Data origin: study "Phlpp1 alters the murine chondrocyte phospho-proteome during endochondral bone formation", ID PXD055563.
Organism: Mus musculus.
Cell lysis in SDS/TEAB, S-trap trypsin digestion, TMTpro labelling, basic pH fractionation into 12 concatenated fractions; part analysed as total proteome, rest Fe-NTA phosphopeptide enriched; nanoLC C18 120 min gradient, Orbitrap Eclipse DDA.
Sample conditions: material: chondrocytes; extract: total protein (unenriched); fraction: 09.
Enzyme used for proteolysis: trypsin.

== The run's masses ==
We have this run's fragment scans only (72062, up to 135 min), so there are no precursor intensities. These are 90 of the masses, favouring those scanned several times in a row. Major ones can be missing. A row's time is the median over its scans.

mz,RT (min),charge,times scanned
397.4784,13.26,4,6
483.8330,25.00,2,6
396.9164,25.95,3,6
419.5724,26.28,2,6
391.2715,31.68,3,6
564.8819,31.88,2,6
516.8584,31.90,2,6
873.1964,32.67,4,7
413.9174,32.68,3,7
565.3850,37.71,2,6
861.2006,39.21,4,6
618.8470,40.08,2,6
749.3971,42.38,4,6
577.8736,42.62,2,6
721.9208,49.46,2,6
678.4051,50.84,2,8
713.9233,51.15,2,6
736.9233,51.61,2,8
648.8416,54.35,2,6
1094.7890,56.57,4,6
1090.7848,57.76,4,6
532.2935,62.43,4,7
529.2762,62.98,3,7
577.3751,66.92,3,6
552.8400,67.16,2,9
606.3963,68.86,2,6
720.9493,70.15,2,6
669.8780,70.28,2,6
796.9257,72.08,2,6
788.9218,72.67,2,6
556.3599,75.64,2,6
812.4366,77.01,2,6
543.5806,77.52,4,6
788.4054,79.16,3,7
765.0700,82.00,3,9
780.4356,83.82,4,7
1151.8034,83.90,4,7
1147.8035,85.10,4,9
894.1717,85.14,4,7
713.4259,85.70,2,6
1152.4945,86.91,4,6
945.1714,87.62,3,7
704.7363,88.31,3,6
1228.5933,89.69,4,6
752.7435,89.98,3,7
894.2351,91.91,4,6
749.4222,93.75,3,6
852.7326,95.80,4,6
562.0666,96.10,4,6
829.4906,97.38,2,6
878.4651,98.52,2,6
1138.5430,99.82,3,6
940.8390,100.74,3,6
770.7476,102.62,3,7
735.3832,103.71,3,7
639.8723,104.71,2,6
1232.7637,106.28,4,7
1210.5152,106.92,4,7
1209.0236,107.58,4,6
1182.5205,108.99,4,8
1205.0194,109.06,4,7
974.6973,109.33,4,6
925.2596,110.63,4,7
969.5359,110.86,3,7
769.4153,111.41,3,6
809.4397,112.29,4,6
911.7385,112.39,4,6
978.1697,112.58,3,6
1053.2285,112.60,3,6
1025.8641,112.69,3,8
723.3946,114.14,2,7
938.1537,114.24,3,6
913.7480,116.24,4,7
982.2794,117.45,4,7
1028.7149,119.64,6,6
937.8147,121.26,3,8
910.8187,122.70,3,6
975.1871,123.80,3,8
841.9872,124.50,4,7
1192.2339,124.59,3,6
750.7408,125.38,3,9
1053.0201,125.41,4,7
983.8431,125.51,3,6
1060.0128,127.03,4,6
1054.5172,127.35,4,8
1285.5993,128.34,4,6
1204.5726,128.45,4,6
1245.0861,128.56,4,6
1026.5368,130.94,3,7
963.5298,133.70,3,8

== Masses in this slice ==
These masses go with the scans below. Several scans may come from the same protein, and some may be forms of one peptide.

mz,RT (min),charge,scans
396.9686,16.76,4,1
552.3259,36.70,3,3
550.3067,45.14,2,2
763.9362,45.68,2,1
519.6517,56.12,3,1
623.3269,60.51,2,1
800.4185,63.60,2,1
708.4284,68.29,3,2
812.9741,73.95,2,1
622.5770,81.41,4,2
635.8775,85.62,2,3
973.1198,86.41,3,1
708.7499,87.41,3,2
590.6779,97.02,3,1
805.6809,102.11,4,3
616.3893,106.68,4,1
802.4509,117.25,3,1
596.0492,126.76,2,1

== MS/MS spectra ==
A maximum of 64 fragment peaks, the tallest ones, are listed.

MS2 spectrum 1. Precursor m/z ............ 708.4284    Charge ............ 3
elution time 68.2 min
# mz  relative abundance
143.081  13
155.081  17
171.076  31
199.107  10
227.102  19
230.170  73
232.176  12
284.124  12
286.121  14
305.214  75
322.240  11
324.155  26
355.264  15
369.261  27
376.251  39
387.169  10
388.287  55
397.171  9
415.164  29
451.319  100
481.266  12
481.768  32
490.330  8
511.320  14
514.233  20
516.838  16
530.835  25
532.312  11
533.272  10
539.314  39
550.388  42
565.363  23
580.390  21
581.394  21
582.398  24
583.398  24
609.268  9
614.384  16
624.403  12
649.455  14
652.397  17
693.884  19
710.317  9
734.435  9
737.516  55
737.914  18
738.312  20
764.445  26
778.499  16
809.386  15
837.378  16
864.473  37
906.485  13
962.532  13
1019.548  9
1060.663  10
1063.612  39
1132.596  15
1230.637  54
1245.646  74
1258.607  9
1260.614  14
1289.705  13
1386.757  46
Peak labels: 451.32 is y1 +K[+304.2071], 550.39 is y2 +V, 649.46 is y3 +V, 778.50 is y4 +E, 1063.61 is y7 +PGM, 532.31 is y7^2+, 1289.71 is y9 +PE, 1386.76 is y10 +P, 693.88 is y10^2+, 737.52 is b1 +[+304.2071]-K[+304.2071], 369.26 is b1^2+, 1060.66 is b4 +PPE, 530.84 is b4^2+, 737.91 is b8^2+, 284.12 is EPG internal, 286.12 is PGM internal, 324.16 is PPE internal, 415.16 is EPGM internal, 514.23 is PGMEV internal, 609.27 is PPEPGM internal, 305.21 is cleaved tag
ID: [+304.2071]-K[+304.2071]PPEPGMEVVK[+304.2071], 0.99
Protein: Phosphoribosylformylglycinamidine synthase (Pfas, Q5SUR0)

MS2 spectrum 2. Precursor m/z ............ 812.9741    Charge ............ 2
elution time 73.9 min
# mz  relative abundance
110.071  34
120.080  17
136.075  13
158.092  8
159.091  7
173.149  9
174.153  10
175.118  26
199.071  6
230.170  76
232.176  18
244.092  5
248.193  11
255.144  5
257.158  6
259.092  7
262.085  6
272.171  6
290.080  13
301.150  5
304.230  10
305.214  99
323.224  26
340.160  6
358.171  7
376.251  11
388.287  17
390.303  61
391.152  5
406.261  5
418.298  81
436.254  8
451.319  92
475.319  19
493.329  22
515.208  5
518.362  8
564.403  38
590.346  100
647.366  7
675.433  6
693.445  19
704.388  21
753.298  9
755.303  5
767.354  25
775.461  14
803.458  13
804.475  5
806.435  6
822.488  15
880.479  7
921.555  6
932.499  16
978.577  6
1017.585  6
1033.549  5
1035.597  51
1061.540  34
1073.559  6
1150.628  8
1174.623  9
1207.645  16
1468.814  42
Peak labels: 451.32 is y1 +K[+304.2071], 564.40 is y2 +I, 693.45 is y3 +E, 822.49 is y4 +E, 921.56 is y5 +V, 978.58 is y6 +G, 1035.60 is y7 +G, 1150.63 is y8 +N[+0.9840], 1207.65 is y9 +G, 418.30 is b1 +[+304.2071]-I, 475.32 is b2 +G, 590.35 is b3 +N[+0.9840], 647.37 is b4 +G, 704.39 is b5 +G, 803.46 is b6 +V, 932.50 is b7 +E, 1061.54 is b8 +E, 1174.62 is b9 +I, 675.43 is y3-18, 804.48 is y4-18, 1017.59 is y7-18, 390.30 is a1, 775.46 is a6, 1033.55 is a8, 259.09 is EE internal, 305.21 is cleaved tag
ID: [+304.2071]-IGN[+0.9840]GGVEEIK[+304.2071], 0.99
Protein: Serine/threonine-protein kinase 38-like (Stk38l, Q7TSE6)

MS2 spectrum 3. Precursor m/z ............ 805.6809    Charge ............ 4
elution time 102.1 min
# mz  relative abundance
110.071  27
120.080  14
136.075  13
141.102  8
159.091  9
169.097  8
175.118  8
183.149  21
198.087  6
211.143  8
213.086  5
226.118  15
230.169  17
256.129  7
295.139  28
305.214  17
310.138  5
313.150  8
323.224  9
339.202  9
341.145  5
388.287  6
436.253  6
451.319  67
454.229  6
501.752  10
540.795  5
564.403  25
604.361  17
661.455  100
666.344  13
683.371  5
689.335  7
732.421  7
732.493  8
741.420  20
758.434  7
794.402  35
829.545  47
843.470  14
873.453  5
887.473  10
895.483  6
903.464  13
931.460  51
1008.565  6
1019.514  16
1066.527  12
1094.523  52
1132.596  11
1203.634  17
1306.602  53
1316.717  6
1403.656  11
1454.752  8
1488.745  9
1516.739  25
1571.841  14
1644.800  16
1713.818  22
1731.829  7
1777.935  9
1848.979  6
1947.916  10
Peak labels: 451.32 is y1 +K[+304.2071], 564.40 is y2 +L, 661.46 is y3 +P, 732.49 is y4 +A, 829.55 is y5 +P, 436.25 is b1 +[+304.2071]-M, 666.34 is b3 +TE, 794.40 is b4 +Q, 931.46 is b5 +H, 1094.52 is b6 +Y, 1306.60 is b8 +PD, 1403.66 is b9 +P, 1516.74 is b10 +I, 1644.80 is b11 +Q, 1731.83 is b12 +S, 1713.82 is b12-18, 1947.92 is b14-18, 903.46 is a5, 1066.53 is a6, 1488.75 is a10, 141.10 is PA-28 internal, 169.10 is PA internal, 183.15 is PI-28 internal, 211.14 is PI internal, 213.09 is PD internal, 226.12 is PQ internal, 295.14 is SPQ-18 internal, 310.14 is PDP internal, 313.15 is SPQ internal, 339.20 is PIQ internal, 454.23 is DPIQ internal, 110.07 is immonium H, 120.08 is immonium F, 136.08 is immonium Y, 305.21 is cleaved tag
ID: [+304.2071]-MTEQHYPDPIQSFSPQSIPAPLK[+304.2071], 0.99
Protein: Phosphoribosylformylglycinamidine synthase (Pfas, Q5SUR0)

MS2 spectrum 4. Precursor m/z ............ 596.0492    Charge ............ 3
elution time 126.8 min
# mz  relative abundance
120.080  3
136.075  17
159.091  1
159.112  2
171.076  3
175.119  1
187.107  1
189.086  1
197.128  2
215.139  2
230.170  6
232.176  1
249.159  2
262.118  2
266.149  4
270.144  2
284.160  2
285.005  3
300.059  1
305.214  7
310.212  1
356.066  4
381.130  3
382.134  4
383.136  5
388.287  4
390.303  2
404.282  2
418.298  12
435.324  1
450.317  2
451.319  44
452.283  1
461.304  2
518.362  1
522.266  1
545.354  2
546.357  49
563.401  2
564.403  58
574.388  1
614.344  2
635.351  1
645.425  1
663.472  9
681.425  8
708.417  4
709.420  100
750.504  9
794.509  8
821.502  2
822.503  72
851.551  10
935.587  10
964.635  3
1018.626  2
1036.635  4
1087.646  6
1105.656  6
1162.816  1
Peak labels: 451.32 is y1 +K[+304.2071], 564.40 is y2 +L, 663.47 is y3 +V, 750.50 is y4 +S, 851.55 is y5 +T, 964.64 is y6 +I, 418.30 is b1 +[+304.2071]-L, 546.36 is b2 +Q, 709.42 is b3 +Y, 822.50 is b4 +I, 935.59 is b5 +I, 1036.64 is b6 +T, 1018.63 is b6-18, 1105.66 is b7-18, 390.30 is a1, 518.36 is a2, 681.43 is a3, 794.51 is a4, 159.11 is SV-28 internal, 171.08 is TS-18 internal, 187.11 is SV internal, 189.09 is TS internal, 197.13 is IT-18 internal, 215.14 is IT internal, 136.08 is immonium Y, 305.21 is cleaved tag
ID: [+304.2071]-LQYIITSVLK[+304.2071], 0.99
Protein: Ubiquitin-conjugating enzyme E2 variant 3 (Uevld, Q3U1V6)

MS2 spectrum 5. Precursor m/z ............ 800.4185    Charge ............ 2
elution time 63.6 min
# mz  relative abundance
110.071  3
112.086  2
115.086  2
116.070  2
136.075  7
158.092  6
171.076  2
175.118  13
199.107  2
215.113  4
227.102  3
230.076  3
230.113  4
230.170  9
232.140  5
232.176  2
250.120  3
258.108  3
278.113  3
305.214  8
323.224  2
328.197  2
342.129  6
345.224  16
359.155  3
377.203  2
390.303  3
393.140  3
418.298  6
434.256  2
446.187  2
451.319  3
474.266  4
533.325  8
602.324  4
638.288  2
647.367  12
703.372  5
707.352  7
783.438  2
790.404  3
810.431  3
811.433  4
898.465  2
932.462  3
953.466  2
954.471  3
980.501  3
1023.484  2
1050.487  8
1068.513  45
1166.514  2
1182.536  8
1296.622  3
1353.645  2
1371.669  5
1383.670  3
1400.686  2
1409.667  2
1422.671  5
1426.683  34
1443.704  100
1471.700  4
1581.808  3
Peak labels: 175.12 is y1 +R, 232.14 is y2 +G, 345.22 is y3 +L, 474.27 is y4 +E, 602.32 is y5 +Q, 703.37 is y6 +T, 790.40 is y7 +S, 953.47 is y8 +Y, 1182.54 is y10 +DN, 418.30 is b1 +[+304.2071]-L, 533.33 is b2 +D, 647.37 is b3 +N, 810.43 is b4 +Y, 158.09 is y1-17, 215.11 is y2-17, 328.20 is y3-17, 1050.49 is y9-17, 980.50 is b6-18, 390.30 is a1, 359.16 is TQE internal, 393.14 is DNY internal, 446.19 is STQE internal, 112.09 is immonium R-17, 136.08 is immonium Y, 305.21 is cleaved tag
ID: [+304.2071]-LDNYSTQELGR, 0.99
Protein: 5'-nucleotidase (Nt5e, Q61503)

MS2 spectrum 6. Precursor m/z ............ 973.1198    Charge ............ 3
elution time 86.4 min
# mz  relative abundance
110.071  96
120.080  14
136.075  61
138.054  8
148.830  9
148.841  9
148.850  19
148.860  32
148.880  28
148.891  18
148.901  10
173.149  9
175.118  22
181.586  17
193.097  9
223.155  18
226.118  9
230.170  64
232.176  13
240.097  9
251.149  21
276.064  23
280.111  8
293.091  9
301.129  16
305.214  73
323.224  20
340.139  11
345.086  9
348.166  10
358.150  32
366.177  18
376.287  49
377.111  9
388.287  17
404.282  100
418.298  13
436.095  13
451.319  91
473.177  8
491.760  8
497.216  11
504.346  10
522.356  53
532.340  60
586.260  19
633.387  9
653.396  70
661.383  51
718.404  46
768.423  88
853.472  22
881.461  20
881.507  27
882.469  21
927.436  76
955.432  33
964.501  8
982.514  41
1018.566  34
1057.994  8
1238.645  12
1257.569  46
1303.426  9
Peak labels: 451.32 is y1 +K[+304.2071], 522.36 is y2 +A, 653.40 is y3 +M, 768.42 is y4 +D, 881.51 is y5 +L, 1018.57 is y6 +H, 1238.65 is y8 +GY, 404.28 is b1 +[+304.2071]-V, 532.34 is b2 +Q, 661.38 is b3 +E, 718.40 is b4 +G, 881.46 is b5 +Y, 982.51 is b6 +T, 1257.57 is b8 +C[+57.0215]D, 964.50 is b6-18, 376.29 is a1, 504.35 is a2, 633.39 is a3, 853.47 is a5, 223.16 is HL-28 internal, 251.15 is HL internal, 276.06 is C[+57.0215]D internal, 301.13 is YH internal, 358.15 is GYH internal, 366.18 is HLD internal, 377.11 is TC[+57.0215]D internal, 436.10 is C[+57.0215]DC[+57.0215] internal, 473.18 is DGYH internal, 497.22 is HLDM internal, 110.07 is immonium H, 120.08 is immonium F, 136.08 is immonium Y, 305.21 is cleaved tag, 882.47 is b5 isotope
ID: [+304.2071]-VQEGYTC[+57.0215]DC[+57.0215]FDGYHLDMAK[+304.2071], 0.99
Protein: Latent-transforming growth factor beta-binding protein 1 (Ltbp1, Q8CG19)

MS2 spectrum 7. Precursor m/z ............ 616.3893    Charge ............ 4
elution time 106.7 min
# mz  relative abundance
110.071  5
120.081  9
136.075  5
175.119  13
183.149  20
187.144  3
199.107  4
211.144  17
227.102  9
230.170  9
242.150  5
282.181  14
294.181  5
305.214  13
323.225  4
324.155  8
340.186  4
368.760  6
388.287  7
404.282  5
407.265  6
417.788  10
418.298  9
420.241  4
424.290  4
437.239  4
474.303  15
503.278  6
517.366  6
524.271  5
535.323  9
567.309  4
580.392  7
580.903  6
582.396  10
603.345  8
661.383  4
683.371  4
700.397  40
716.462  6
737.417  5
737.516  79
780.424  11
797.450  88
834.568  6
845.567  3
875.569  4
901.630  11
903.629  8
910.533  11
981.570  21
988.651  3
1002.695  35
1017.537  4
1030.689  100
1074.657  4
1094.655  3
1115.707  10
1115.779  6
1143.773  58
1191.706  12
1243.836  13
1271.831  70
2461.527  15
Peak labels: 175.12 is y1 +R, 474.30 is y4 +LSV, 603.35 is y5 +E, 700.40 is y6 +P, 797.45 is y7 +P, 910.53 is y8 +L, 981.57 is y9 +A, 1094.66 is y10 +L, 1191.71 is y11 +P, 737.52 is b1 +[+304.2071]-K[+304.2071], 834.57 is b2 +P, 417.79 is b2^2+, 1030.69 is b4 +PV, 1143.77 is b5 +L, 1271.83 is b6 +Q, 683.37 is y6-17, 780.42 is y7-17, 903.63 is a3, 1002.70 is a4, 1115.78 is a5, 1243.84 is a6, 183.15 is PL-28 internal, 199.11 is PE-28 internal, 211.14 is PL internal, 227.10 is PE internal, 242.15 is LQ internal, 282.18 is PLA internal, 294.18 is PPV internal, 324.16 is PPE internal, 340.19 is PEL internal, 407.27 is PPVL internal, 437.24 is LPPE internal, 524.27 is PPELS internal, 535.32 is PPVLQ internal, 305.21 is cleaved tag
ID: [+304.2071]-K[+304.2071]PPVLQPLALPPELSVR, 0.99
Protein: Phosphoribosylformylglycinamidine synthase (Pfas, Q5SUR0)

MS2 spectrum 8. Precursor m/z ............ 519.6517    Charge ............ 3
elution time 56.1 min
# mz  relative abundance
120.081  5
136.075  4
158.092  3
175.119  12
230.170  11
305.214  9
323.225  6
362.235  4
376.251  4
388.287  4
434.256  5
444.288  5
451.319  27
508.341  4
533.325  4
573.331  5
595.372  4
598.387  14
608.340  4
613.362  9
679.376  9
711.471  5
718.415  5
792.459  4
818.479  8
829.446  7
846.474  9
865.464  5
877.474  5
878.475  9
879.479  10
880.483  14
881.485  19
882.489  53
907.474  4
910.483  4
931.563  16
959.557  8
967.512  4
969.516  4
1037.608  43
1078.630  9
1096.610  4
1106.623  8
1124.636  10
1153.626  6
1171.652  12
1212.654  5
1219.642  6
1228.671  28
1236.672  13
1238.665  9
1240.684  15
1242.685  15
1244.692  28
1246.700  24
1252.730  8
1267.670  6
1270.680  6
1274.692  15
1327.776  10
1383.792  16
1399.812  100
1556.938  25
Peak labels: 451.32 is y1 +K[+304.2071], 598.39 is y2 +F, 711.47 is y3 +L, 718.42 is b3 +[+304.2071]-REQ, 846.47 is b4 +Q, 959.56 is b5 +L, 1106.62 is b6 +F, 573.33 is b2-17, 829.45 is b4-17, 818.48 is a4, 931.56 is a5, 1078.63 is a6, 1556.94 is precursor, 120.08 is immonium F, 305.21 is cleaved tag
ID: [+304.2071]-REQQLFK[+304.2071], 0.90
Protein: Importin subunit alpha-7 (Kpna6, O35345)

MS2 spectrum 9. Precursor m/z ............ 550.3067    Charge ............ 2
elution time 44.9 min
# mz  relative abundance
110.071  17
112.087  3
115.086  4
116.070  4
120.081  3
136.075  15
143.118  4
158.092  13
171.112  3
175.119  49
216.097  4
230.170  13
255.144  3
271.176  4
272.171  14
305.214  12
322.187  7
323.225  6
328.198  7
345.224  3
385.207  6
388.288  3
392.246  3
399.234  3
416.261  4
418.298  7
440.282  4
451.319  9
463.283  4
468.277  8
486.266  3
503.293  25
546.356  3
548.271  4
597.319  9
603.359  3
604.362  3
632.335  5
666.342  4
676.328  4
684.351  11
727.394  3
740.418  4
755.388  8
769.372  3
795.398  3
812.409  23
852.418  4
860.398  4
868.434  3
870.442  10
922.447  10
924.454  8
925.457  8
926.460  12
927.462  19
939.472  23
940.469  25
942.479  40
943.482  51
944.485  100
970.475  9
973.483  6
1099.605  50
Peak labels: 175.12 is y1 +R, 345.22 is y3 +GL, 416.26 is y4 +A, 503.29 is y5 +S, 632.34 is y6 +E, 468.28 is b1 +[+304.2071]-Y, 597.32 is b2 +E, 684.35 is b3 +S, 755.39 is b4 +A, 812.41 is b5 +G, 158.09 is y1-17, 271.18 is y2-17, 328.20 is y3-17, 399.23 is y4-17, 486.27 is y5-17, 666.34 is b3-18, 440.28 is a1, 727.39 is a4, 1099.61 is precursor, 216.10 is SAG internal, 112.09 is immonium R-17, 136.08 is immonium Y, 305.21 is cleaved tag
ID: [+304.2071]-YESAGLR, 0.99
Protein: Phosphoribosylformylglycinamidine synthase (Pfas, Q5SUR0)

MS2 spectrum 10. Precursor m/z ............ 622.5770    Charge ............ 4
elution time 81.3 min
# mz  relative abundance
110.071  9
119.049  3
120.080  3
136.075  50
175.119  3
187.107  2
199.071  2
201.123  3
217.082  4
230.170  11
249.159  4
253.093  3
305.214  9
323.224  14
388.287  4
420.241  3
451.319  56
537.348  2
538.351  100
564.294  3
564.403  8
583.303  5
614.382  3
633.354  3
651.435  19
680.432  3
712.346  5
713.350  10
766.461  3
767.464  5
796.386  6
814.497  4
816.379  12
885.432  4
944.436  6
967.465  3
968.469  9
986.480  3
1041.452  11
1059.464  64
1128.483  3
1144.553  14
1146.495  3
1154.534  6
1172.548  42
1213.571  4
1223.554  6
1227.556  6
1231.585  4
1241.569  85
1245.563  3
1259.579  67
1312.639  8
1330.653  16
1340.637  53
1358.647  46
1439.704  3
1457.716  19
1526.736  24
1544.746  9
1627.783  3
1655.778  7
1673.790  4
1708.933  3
Peak labels: 451.32 is y1 +K[+304.2071], 538.35 is y2 +S, 651.44 is y3 +I, 814.50 is y4 +Y, 816.38 is b5, 944.44 is b6 +Q, 1059.46 is b7 +D, 1172.55 is b8 +I, 1259.58 is b9 +S, 1358.65 is b10 +V, 1457.72 is b11 +V, 1544.75 is b12 +S, 1673.79 is b13 +E, 1041.45 is b7-18, 1154.53 is b8-18, 1241.57 is b9-18, 1340.64 is b10-18, 1439.70 is b11-18, 1526.74 is b12-18, 1655.78 is b13-18, 1144.55 is a8, 1231.59 is a9, 1330.65 is a10, 187.11 is SV internal, 199.07 is SE-18 internal, 201.12 is IS internal, 217.08 is SE internal, 110.07 is immonium H, 136.08 is immonium Y, 305.21 is cleaved tag
ID: [+304.2071]-HDSGDQDISVVSEYISK[+304.2071], 0.99
Protein: 5'-nucleotidase (Nt5e, Q61503)

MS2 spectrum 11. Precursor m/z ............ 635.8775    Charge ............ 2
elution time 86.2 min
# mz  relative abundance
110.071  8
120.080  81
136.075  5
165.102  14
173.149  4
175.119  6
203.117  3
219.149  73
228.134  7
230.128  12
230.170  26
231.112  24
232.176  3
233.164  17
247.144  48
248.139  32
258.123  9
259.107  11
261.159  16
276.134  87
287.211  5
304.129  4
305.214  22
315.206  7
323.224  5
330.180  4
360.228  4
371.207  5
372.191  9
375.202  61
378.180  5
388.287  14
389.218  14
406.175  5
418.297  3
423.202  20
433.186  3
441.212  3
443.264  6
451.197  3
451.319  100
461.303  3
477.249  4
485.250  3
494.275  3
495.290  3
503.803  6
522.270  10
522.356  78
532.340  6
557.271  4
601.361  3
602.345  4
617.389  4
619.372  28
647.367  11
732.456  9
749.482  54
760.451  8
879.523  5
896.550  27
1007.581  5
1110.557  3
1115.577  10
Peak labels: 451.32 is y1 +K[+304.2071], 522.36 is y2 +A, 749.48 is y4 +LN, 896.55 is y5 +F, 247.14 is b2 +VF, 375.20 is b3 +Q, 522.27 is b4 +F, 619.37 is y3-17, 732.46 is y4-17, 879.52 is y5-17, 1007.58 is y6-17, 219.15 is a2, 494.28 is a4, 228.13 is LN internal, 233.16 is FL-28 internal, 248.14 is FQ-28 internal, 261.16 is FL internal, 276.13 is FQ internal, 389.22 is QFL internal, 423.20 is FQF internal, 120.08 is immonium F, 305.21 is cleaved tag
ID: VFQFLNAK[+304.2071], 0.95
Protein: Large ribosomal subunit protein eL24 (Rpl24, Q8BP67)

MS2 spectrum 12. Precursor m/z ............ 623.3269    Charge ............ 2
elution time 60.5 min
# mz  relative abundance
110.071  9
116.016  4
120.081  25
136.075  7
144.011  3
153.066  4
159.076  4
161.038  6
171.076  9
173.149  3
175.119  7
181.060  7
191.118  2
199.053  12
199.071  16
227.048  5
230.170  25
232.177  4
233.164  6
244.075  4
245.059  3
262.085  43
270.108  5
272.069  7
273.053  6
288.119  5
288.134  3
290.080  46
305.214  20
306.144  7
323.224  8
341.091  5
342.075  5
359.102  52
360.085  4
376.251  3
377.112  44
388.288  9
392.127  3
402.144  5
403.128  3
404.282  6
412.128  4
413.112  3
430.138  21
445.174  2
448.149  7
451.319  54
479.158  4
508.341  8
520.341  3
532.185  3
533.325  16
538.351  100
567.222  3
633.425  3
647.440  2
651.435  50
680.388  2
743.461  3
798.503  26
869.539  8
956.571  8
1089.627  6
Peak labels: 451.32 is y1 +K[+304.2071], 538.35 is y2 +S, 651.44 is y3 +L, 798.50 is y4 +F, 869.54 is y5 +A, 956.57 is y6 +S, 290.08 is b2 +C[+57.0215]E, 377.11 is b3 +S, 448.15 is b4 +A, 520.34 is y2-18, 633.43 is y3-18, 272.07 is b2-18, 359.10 is b3-18, 430.14 is b4-18, 262.09 is a2, 159.08 is SA internal, 270.11 is ESA-18 internal, 288.12 is ESA internal, 288.13 is SAF-18 internal, 306.14 is SAF internal, 120.08 is immonium F, 305.21 is cleaved tag
ID: C[+57.0215]ESAFLSK[+304.2071], 0.99
Protein: Large ribosomal subunit protein eL24 (Rpl24, Q8BP67)

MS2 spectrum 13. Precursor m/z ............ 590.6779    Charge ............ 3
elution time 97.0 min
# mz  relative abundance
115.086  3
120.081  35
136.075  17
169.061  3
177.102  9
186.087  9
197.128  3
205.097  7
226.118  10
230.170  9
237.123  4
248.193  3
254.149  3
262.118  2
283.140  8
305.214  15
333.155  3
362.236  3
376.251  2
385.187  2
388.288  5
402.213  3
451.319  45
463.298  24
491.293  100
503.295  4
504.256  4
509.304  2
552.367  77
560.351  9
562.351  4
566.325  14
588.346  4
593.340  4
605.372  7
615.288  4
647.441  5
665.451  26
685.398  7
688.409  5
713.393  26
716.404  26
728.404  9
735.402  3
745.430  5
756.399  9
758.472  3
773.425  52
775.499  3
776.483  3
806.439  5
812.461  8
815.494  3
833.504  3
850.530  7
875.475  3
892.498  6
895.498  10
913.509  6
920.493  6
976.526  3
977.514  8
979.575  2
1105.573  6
Peak labels: 451.32 is y1 +K[+304.2071], 552.37 is y2 +T, 665.45 is y3 +L, 850.53 is y5 +GQ, 491.29 is b1 +[+304.2071]-W, 588.35 is b2 +P, 716.40 is b3 +Q, 773.43 is b4 +G, 920.49 is b5 +F, 977.51 is b6 +G, 1105.57 is b7 +Q, 647.44 is y3-18, 775.50 is y4-18, 776.48 is y4-17, 833.50 is y5-17, 756.40 is b4-17, 463.30 is a1, 560.35 is a2, 688.41 is a3, 745.43 is a4, 892.50 is a5, 177.10 is GF-28 internal, 186.09 is QG internal, 205.10 is GF internal, 226.12 is PQ internal, 262.12 is GFG internal, 283.14 is PQG internal, 333.16 is QGF internal, 615.29 is PQGFGQ internal, 120.08 is immonium F, 305.21 is cleaved tag
ID: [+304.2071]-WPQGFGQLTK[+304.2071], 0.99
Protein: Lysosomal acid phosphatase (Acp2, P24638)

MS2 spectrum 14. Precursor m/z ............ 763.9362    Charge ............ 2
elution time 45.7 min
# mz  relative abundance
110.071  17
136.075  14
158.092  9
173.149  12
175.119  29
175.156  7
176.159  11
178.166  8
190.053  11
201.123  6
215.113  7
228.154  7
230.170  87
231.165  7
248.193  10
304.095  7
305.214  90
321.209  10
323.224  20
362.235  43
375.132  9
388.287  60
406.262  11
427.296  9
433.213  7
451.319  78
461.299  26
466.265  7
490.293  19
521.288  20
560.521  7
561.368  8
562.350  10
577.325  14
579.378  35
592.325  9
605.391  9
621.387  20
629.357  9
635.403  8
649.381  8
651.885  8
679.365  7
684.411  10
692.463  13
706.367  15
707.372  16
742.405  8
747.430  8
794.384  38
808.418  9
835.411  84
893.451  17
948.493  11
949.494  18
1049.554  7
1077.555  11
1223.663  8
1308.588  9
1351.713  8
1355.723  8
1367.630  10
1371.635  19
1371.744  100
Peak labels: 451.32 is y1 +K[+304.2071], 579.38 is y2 +Q, 692.46 is y3 +I, 362.24 is b1 +[+304.2071]-G, 490.29 is b2 +Q, 577.33 is b3 +S, 706.37 is b4 +E, 835.41 is b5 +E, 948.49 is b6 +I, 561.37 is y2-18, 562.35 is y2-17, 305.21 is cleaved tag
ID: [+304.2071]-GQSEEIQK[+304.2071], 0.99
Protein: Large ribosomal subunit protein eL24 (Rpl24, Q8BP67)

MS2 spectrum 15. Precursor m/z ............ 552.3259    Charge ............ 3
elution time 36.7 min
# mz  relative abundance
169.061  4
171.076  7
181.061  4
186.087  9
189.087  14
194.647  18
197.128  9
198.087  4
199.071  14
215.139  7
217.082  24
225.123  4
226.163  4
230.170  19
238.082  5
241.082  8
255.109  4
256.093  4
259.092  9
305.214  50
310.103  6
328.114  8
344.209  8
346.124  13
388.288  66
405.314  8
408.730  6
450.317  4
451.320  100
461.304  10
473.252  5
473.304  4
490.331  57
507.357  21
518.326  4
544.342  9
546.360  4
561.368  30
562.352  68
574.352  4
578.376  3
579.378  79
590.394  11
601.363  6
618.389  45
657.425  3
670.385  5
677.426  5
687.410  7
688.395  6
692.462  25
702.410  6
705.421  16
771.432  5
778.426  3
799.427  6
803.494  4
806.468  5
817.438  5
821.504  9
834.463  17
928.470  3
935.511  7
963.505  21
Relative to scan 14, this peptide measures about 128.10 Da heavier. Recurring here: that scan's y1, y2 and y3. Moved by the same mass: scan 14's b1 to 490.33 (b2 here), b2 to 618.39 (b3 here), b3 to 705.42 (b4 here), b4 to 834.46 (b5 here), b5 to 963.51 (b6 here).
Peak labels: 451.32 is y1 +K[+304.2071], 226.16 is y1^2+, 579.38 is y2 +Q, 692.46 is y3 +I, 821.50 is y4 +E, 490.33 is b2 +K[+304.2071]G, 618.39 is b3 +Q, 705.42 is b4 +S, 834.46 is b5 +E, 963.51 is b6 +E, 561.37 is y2-18, 562.35 is y2-17, 803.49 is y4-18, 473.30 is b2-17, 601.36 is b3-17, 687.41 is b4-18, 688.40 is b4-17, 344.21 is b4-18^2+, 817.44 is b5-17, 408.73 is b5-18^2+, 473.25 is b6-18^2+, 405.31 is a1, 590.39 is a3, 677.43 is a4, 806.47 is a5, 935.51 is a6, 186.09 is GQ internal, 189.09 is SE-28 internal, 199.07 is SE-18 internal, 217.08 is SE internal, 241.08 is EE-18 internal, 259.09 is EE internal, 328.11 is SEE-18 internal, 346.12 is SEE internal, 305.21 is cleaved tag
ID: K[+304.2071]GQSEEIQK[+304.2071], 0.85 / [+304.2071]-KGQSEEIQK[+304.2071], 0.10
These differ only in where the modification sits.
Protein: Large ribosomal subunit protein eL24 (Rpl24, Q8BP67)

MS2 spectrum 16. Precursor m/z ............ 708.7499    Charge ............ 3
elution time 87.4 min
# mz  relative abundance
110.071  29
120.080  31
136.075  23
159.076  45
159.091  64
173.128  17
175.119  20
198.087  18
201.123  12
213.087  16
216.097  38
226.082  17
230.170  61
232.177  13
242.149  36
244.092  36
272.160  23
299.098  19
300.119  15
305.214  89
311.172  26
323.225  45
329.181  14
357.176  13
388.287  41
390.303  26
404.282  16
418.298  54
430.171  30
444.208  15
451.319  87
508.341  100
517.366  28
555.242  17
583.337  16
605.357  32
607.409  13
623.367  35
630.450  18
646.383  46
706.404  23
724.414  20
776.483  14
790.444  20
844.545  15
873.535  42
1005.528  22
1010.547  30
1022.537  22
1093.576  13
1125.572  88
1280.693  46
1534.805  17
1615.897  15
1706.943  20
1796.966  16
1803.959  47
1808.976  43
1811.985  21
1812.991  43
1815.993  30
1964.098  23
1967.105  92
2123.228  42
Peak labels: 451.32 is y1 +K[+304.2071], 508.34 is y2 +G, 607.41 is y3 +V, 583.34 is y7^2+, 1280.69 is y8 +D, 1706.94 is y12, 418.30 is b1 +[+304.2071]-I, 517.37 is b2 +V, 630.45 is b3 +L, 844.55 is b5 +VD, 390.30 is a1, 305.21 is cleaved tag
ID: [+304.2071]-IVLVDDREC[+57.0215]LVGK[+304.2071], 0.99
Protein: Phosphoribosylformylglycinamidine synthase (Pfas, Q5SUR0)

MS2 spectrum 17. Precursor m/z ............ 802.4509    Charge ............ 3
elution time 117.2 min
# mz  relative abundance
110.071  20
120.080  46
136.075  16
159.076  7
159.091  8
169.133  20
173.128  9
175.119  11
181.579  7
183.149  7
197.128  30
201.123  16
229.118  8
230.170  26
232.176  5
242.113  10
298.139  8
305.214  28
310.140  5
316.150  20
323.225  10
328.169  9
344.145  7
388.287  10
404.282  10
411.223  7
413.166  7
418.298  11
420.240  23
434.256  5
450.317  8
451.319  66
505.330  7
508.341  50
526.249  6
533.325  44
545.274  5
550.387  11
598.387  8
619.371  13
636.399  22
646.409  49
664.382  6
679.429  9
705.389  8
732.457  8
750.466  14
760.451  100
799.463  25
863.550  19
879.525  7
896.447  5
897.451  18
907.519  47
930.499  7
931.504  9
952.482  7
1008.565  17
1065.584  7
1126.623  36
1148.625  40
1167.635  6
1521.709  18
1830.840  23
Peak labels: 451.32 is y1 +K[+304.2071], 508.34 is y2 +G, 636.40 is y3 +Q, 799.46 is y4 +Y, 930.50 is y5 +M, 1126.62 is y7 +PV, 420.24 is b1 +[+304.2071]-D, 533.33 is b2 +L, 646.41 is b3 +L, 760.45 is b4 +N, 907.52 is b5 +F, 1008.57 is b6 +T, 1065.58 is b7 +G, 619.37 is y3-17, 1148.63 is b8-18, 505.33 is a2, 732.46 is a4, 879.53 is a5, 159.08 is TG internal, 169.13 is PV-28 internal, 197.13 is PV internal, 328.17 is PVM internal, 120.08 is immonium F, 136.08 is immonium Y, 305.21 is cleaved tag
ID: [+304.2071]-DLLNFTGTIPVMYQGK[+304.2071], 0.99
Protein: Ubiquitin-conjugating enzyme E2 variant 3 (Uevld, Q3U1V6)

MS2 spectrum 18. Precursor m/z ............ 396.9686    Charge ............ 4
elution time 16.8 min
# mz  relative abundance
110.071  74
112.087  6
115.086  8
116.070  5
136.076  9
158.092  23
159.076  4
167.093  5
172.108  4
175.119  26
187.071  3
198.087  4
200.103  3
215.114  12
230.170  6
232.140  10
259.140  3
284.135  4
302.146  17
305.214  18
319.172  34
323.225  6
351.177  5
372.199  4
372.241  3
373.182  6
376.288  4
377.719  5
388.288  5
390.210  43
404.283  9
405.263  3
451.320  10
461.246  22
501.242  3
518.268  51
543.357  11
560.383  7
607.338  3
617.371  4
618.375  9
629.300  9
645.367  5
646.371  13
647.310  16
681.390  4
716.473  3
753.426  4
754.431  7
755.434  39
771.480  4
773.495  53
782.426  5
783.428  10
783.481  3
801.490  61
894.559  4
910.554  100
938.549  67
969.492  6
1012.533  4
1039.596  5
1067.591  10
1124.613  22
Peak labels: 175.12 is y1 +R, 232.14 is y2 +G, 319.17 is y3 +S, 390.21 is y4 +A, 461.25 is y5 +A, 518.27 is y6 +G, 647.31 is y7 +E, 404.28 is b1 +[+304.2071]-V, 560.38 is b2 +R, 801.49 is b5 +PSG, 938.55 is b6 +H, 1067.59 is b7 +E, 1124.61 is b8 +G, 158.09 is y1-17, 215.11 is y2-17, 302.15 is y3-17, 372.20 is y4-18, 373.18 is y4-17, 501.24 is y6-17, 629.30 is y7-18, 543.36 is b2-17, 783.48 is b5-18, 376.29 is a1, 773.50 is a5, 910.55 is a6, 1039.60 is a7, 159.08 is AS internal, 187.07 is EG internal, 200.10 is GAA internal, 110.07 is immonium H, 112.09 is immonium R-17, 305.21 is cleaved tag
ID: [+304.2071]-VRPSGHEGAASGR, 0.99
Protein: Phosphoribosylformylglycinamidine synthase (Pfas, Q5SUR0)

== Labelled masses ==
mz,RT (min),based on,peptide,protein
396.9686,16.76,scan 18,[+304.2071]-VRPSGHEGAASGR,Pfas
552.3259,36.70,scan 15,K[+304.2071]GQSEEIQK[+304.2071] (site uncertain),Rpl24
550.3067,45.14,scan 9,[+304.2071]-YESAGLR,Pfas
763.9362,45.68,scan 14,[+304.2071]-GQSEEIQK[+304.2071],Rpl24
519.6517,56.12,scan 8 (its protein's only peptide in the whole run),[+304.2071]-REQQLFK[+304.2071],Kpna6 (rests on one peptide)
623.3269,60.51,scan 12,C[+57.0215]ESAFLSK[+304.2071],Rpl24
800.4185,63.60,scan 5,[+304.2071]-LDNYSTQELGR,Nt5e
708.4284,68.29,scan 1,[+304.2071]-K[+304.2071]PPEPGMEVVK[+304.2071],Pfas
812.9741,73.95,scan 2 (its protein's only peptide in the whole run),[+304.2071]-IGN[+0.9840]GGVEEIK[+304.2071],Stk38l (rests on one peptide)
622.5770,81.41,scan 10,[+304.2071]-HDSGDQDISVVSEYISK[+304.2071],Nt5e
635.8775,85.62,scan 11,VFQFLNAK[+304.2071],Rpl24
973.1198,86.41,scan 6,[+304.2071]-VQEGYTC[+57.0215]DC[+57.0215]FDGYHLDMAK[+304.2071],Ltbp1
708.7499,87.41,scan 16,[+304.2071]-IVLVDDREC[+57.0215]LVGK[+304.2071],Pfas
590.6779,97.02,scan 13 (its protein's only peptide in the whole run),[+304.2071]-WPQGFGQLTK[+304.2071],Acp2 (rests on one peptide)
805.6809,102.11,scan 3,[+304.2071]-MTEQHYPDPIQSFSPQSIPAPLK[+304.2071],Pfas
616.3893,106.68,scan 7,[+304.2071]-K[+304.2071]PPVLQPLALPPELSVR,Pfas
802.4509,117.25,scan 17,[+304.2071]-DLLNFTGTIPVMYQGK[+304.2071],Uevld
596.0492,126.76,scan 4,[+304.2071]-LQYIITSVLK[+304.2071],Uevld

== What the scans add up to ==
- Scans 1, 3, 7, 9, 16 and 18: 6 peptides of Phosphoribosylformylglycinamidine synthase (Pfas, Q5SUR0). These scans cover residues 9-21, 149-171, 441-451, 598-610, 645-661 and 967-973 of its 1337 residues.
- Scans 4 and 17: 2 peptides of Ubiquitin-conjugating enzyme E2 variant 3 (Uevld, Q3U1V6). These scans cover residues 51-66 and 326-335 of its 471 residues.
- Scans 5 and 10: 2 peptides of 5'-nucleotidase (Nt5e, Q61503). These scans cover residues 333-343 and 520-536 of its 576 residues.
- Scans 11, 12, 14 and 15: 4 peptides of Large ribosomal subunit protein eL24 (Rpl24, Q8BP67). These scans cover residues 28-43 and 61-69 of its 157 residues.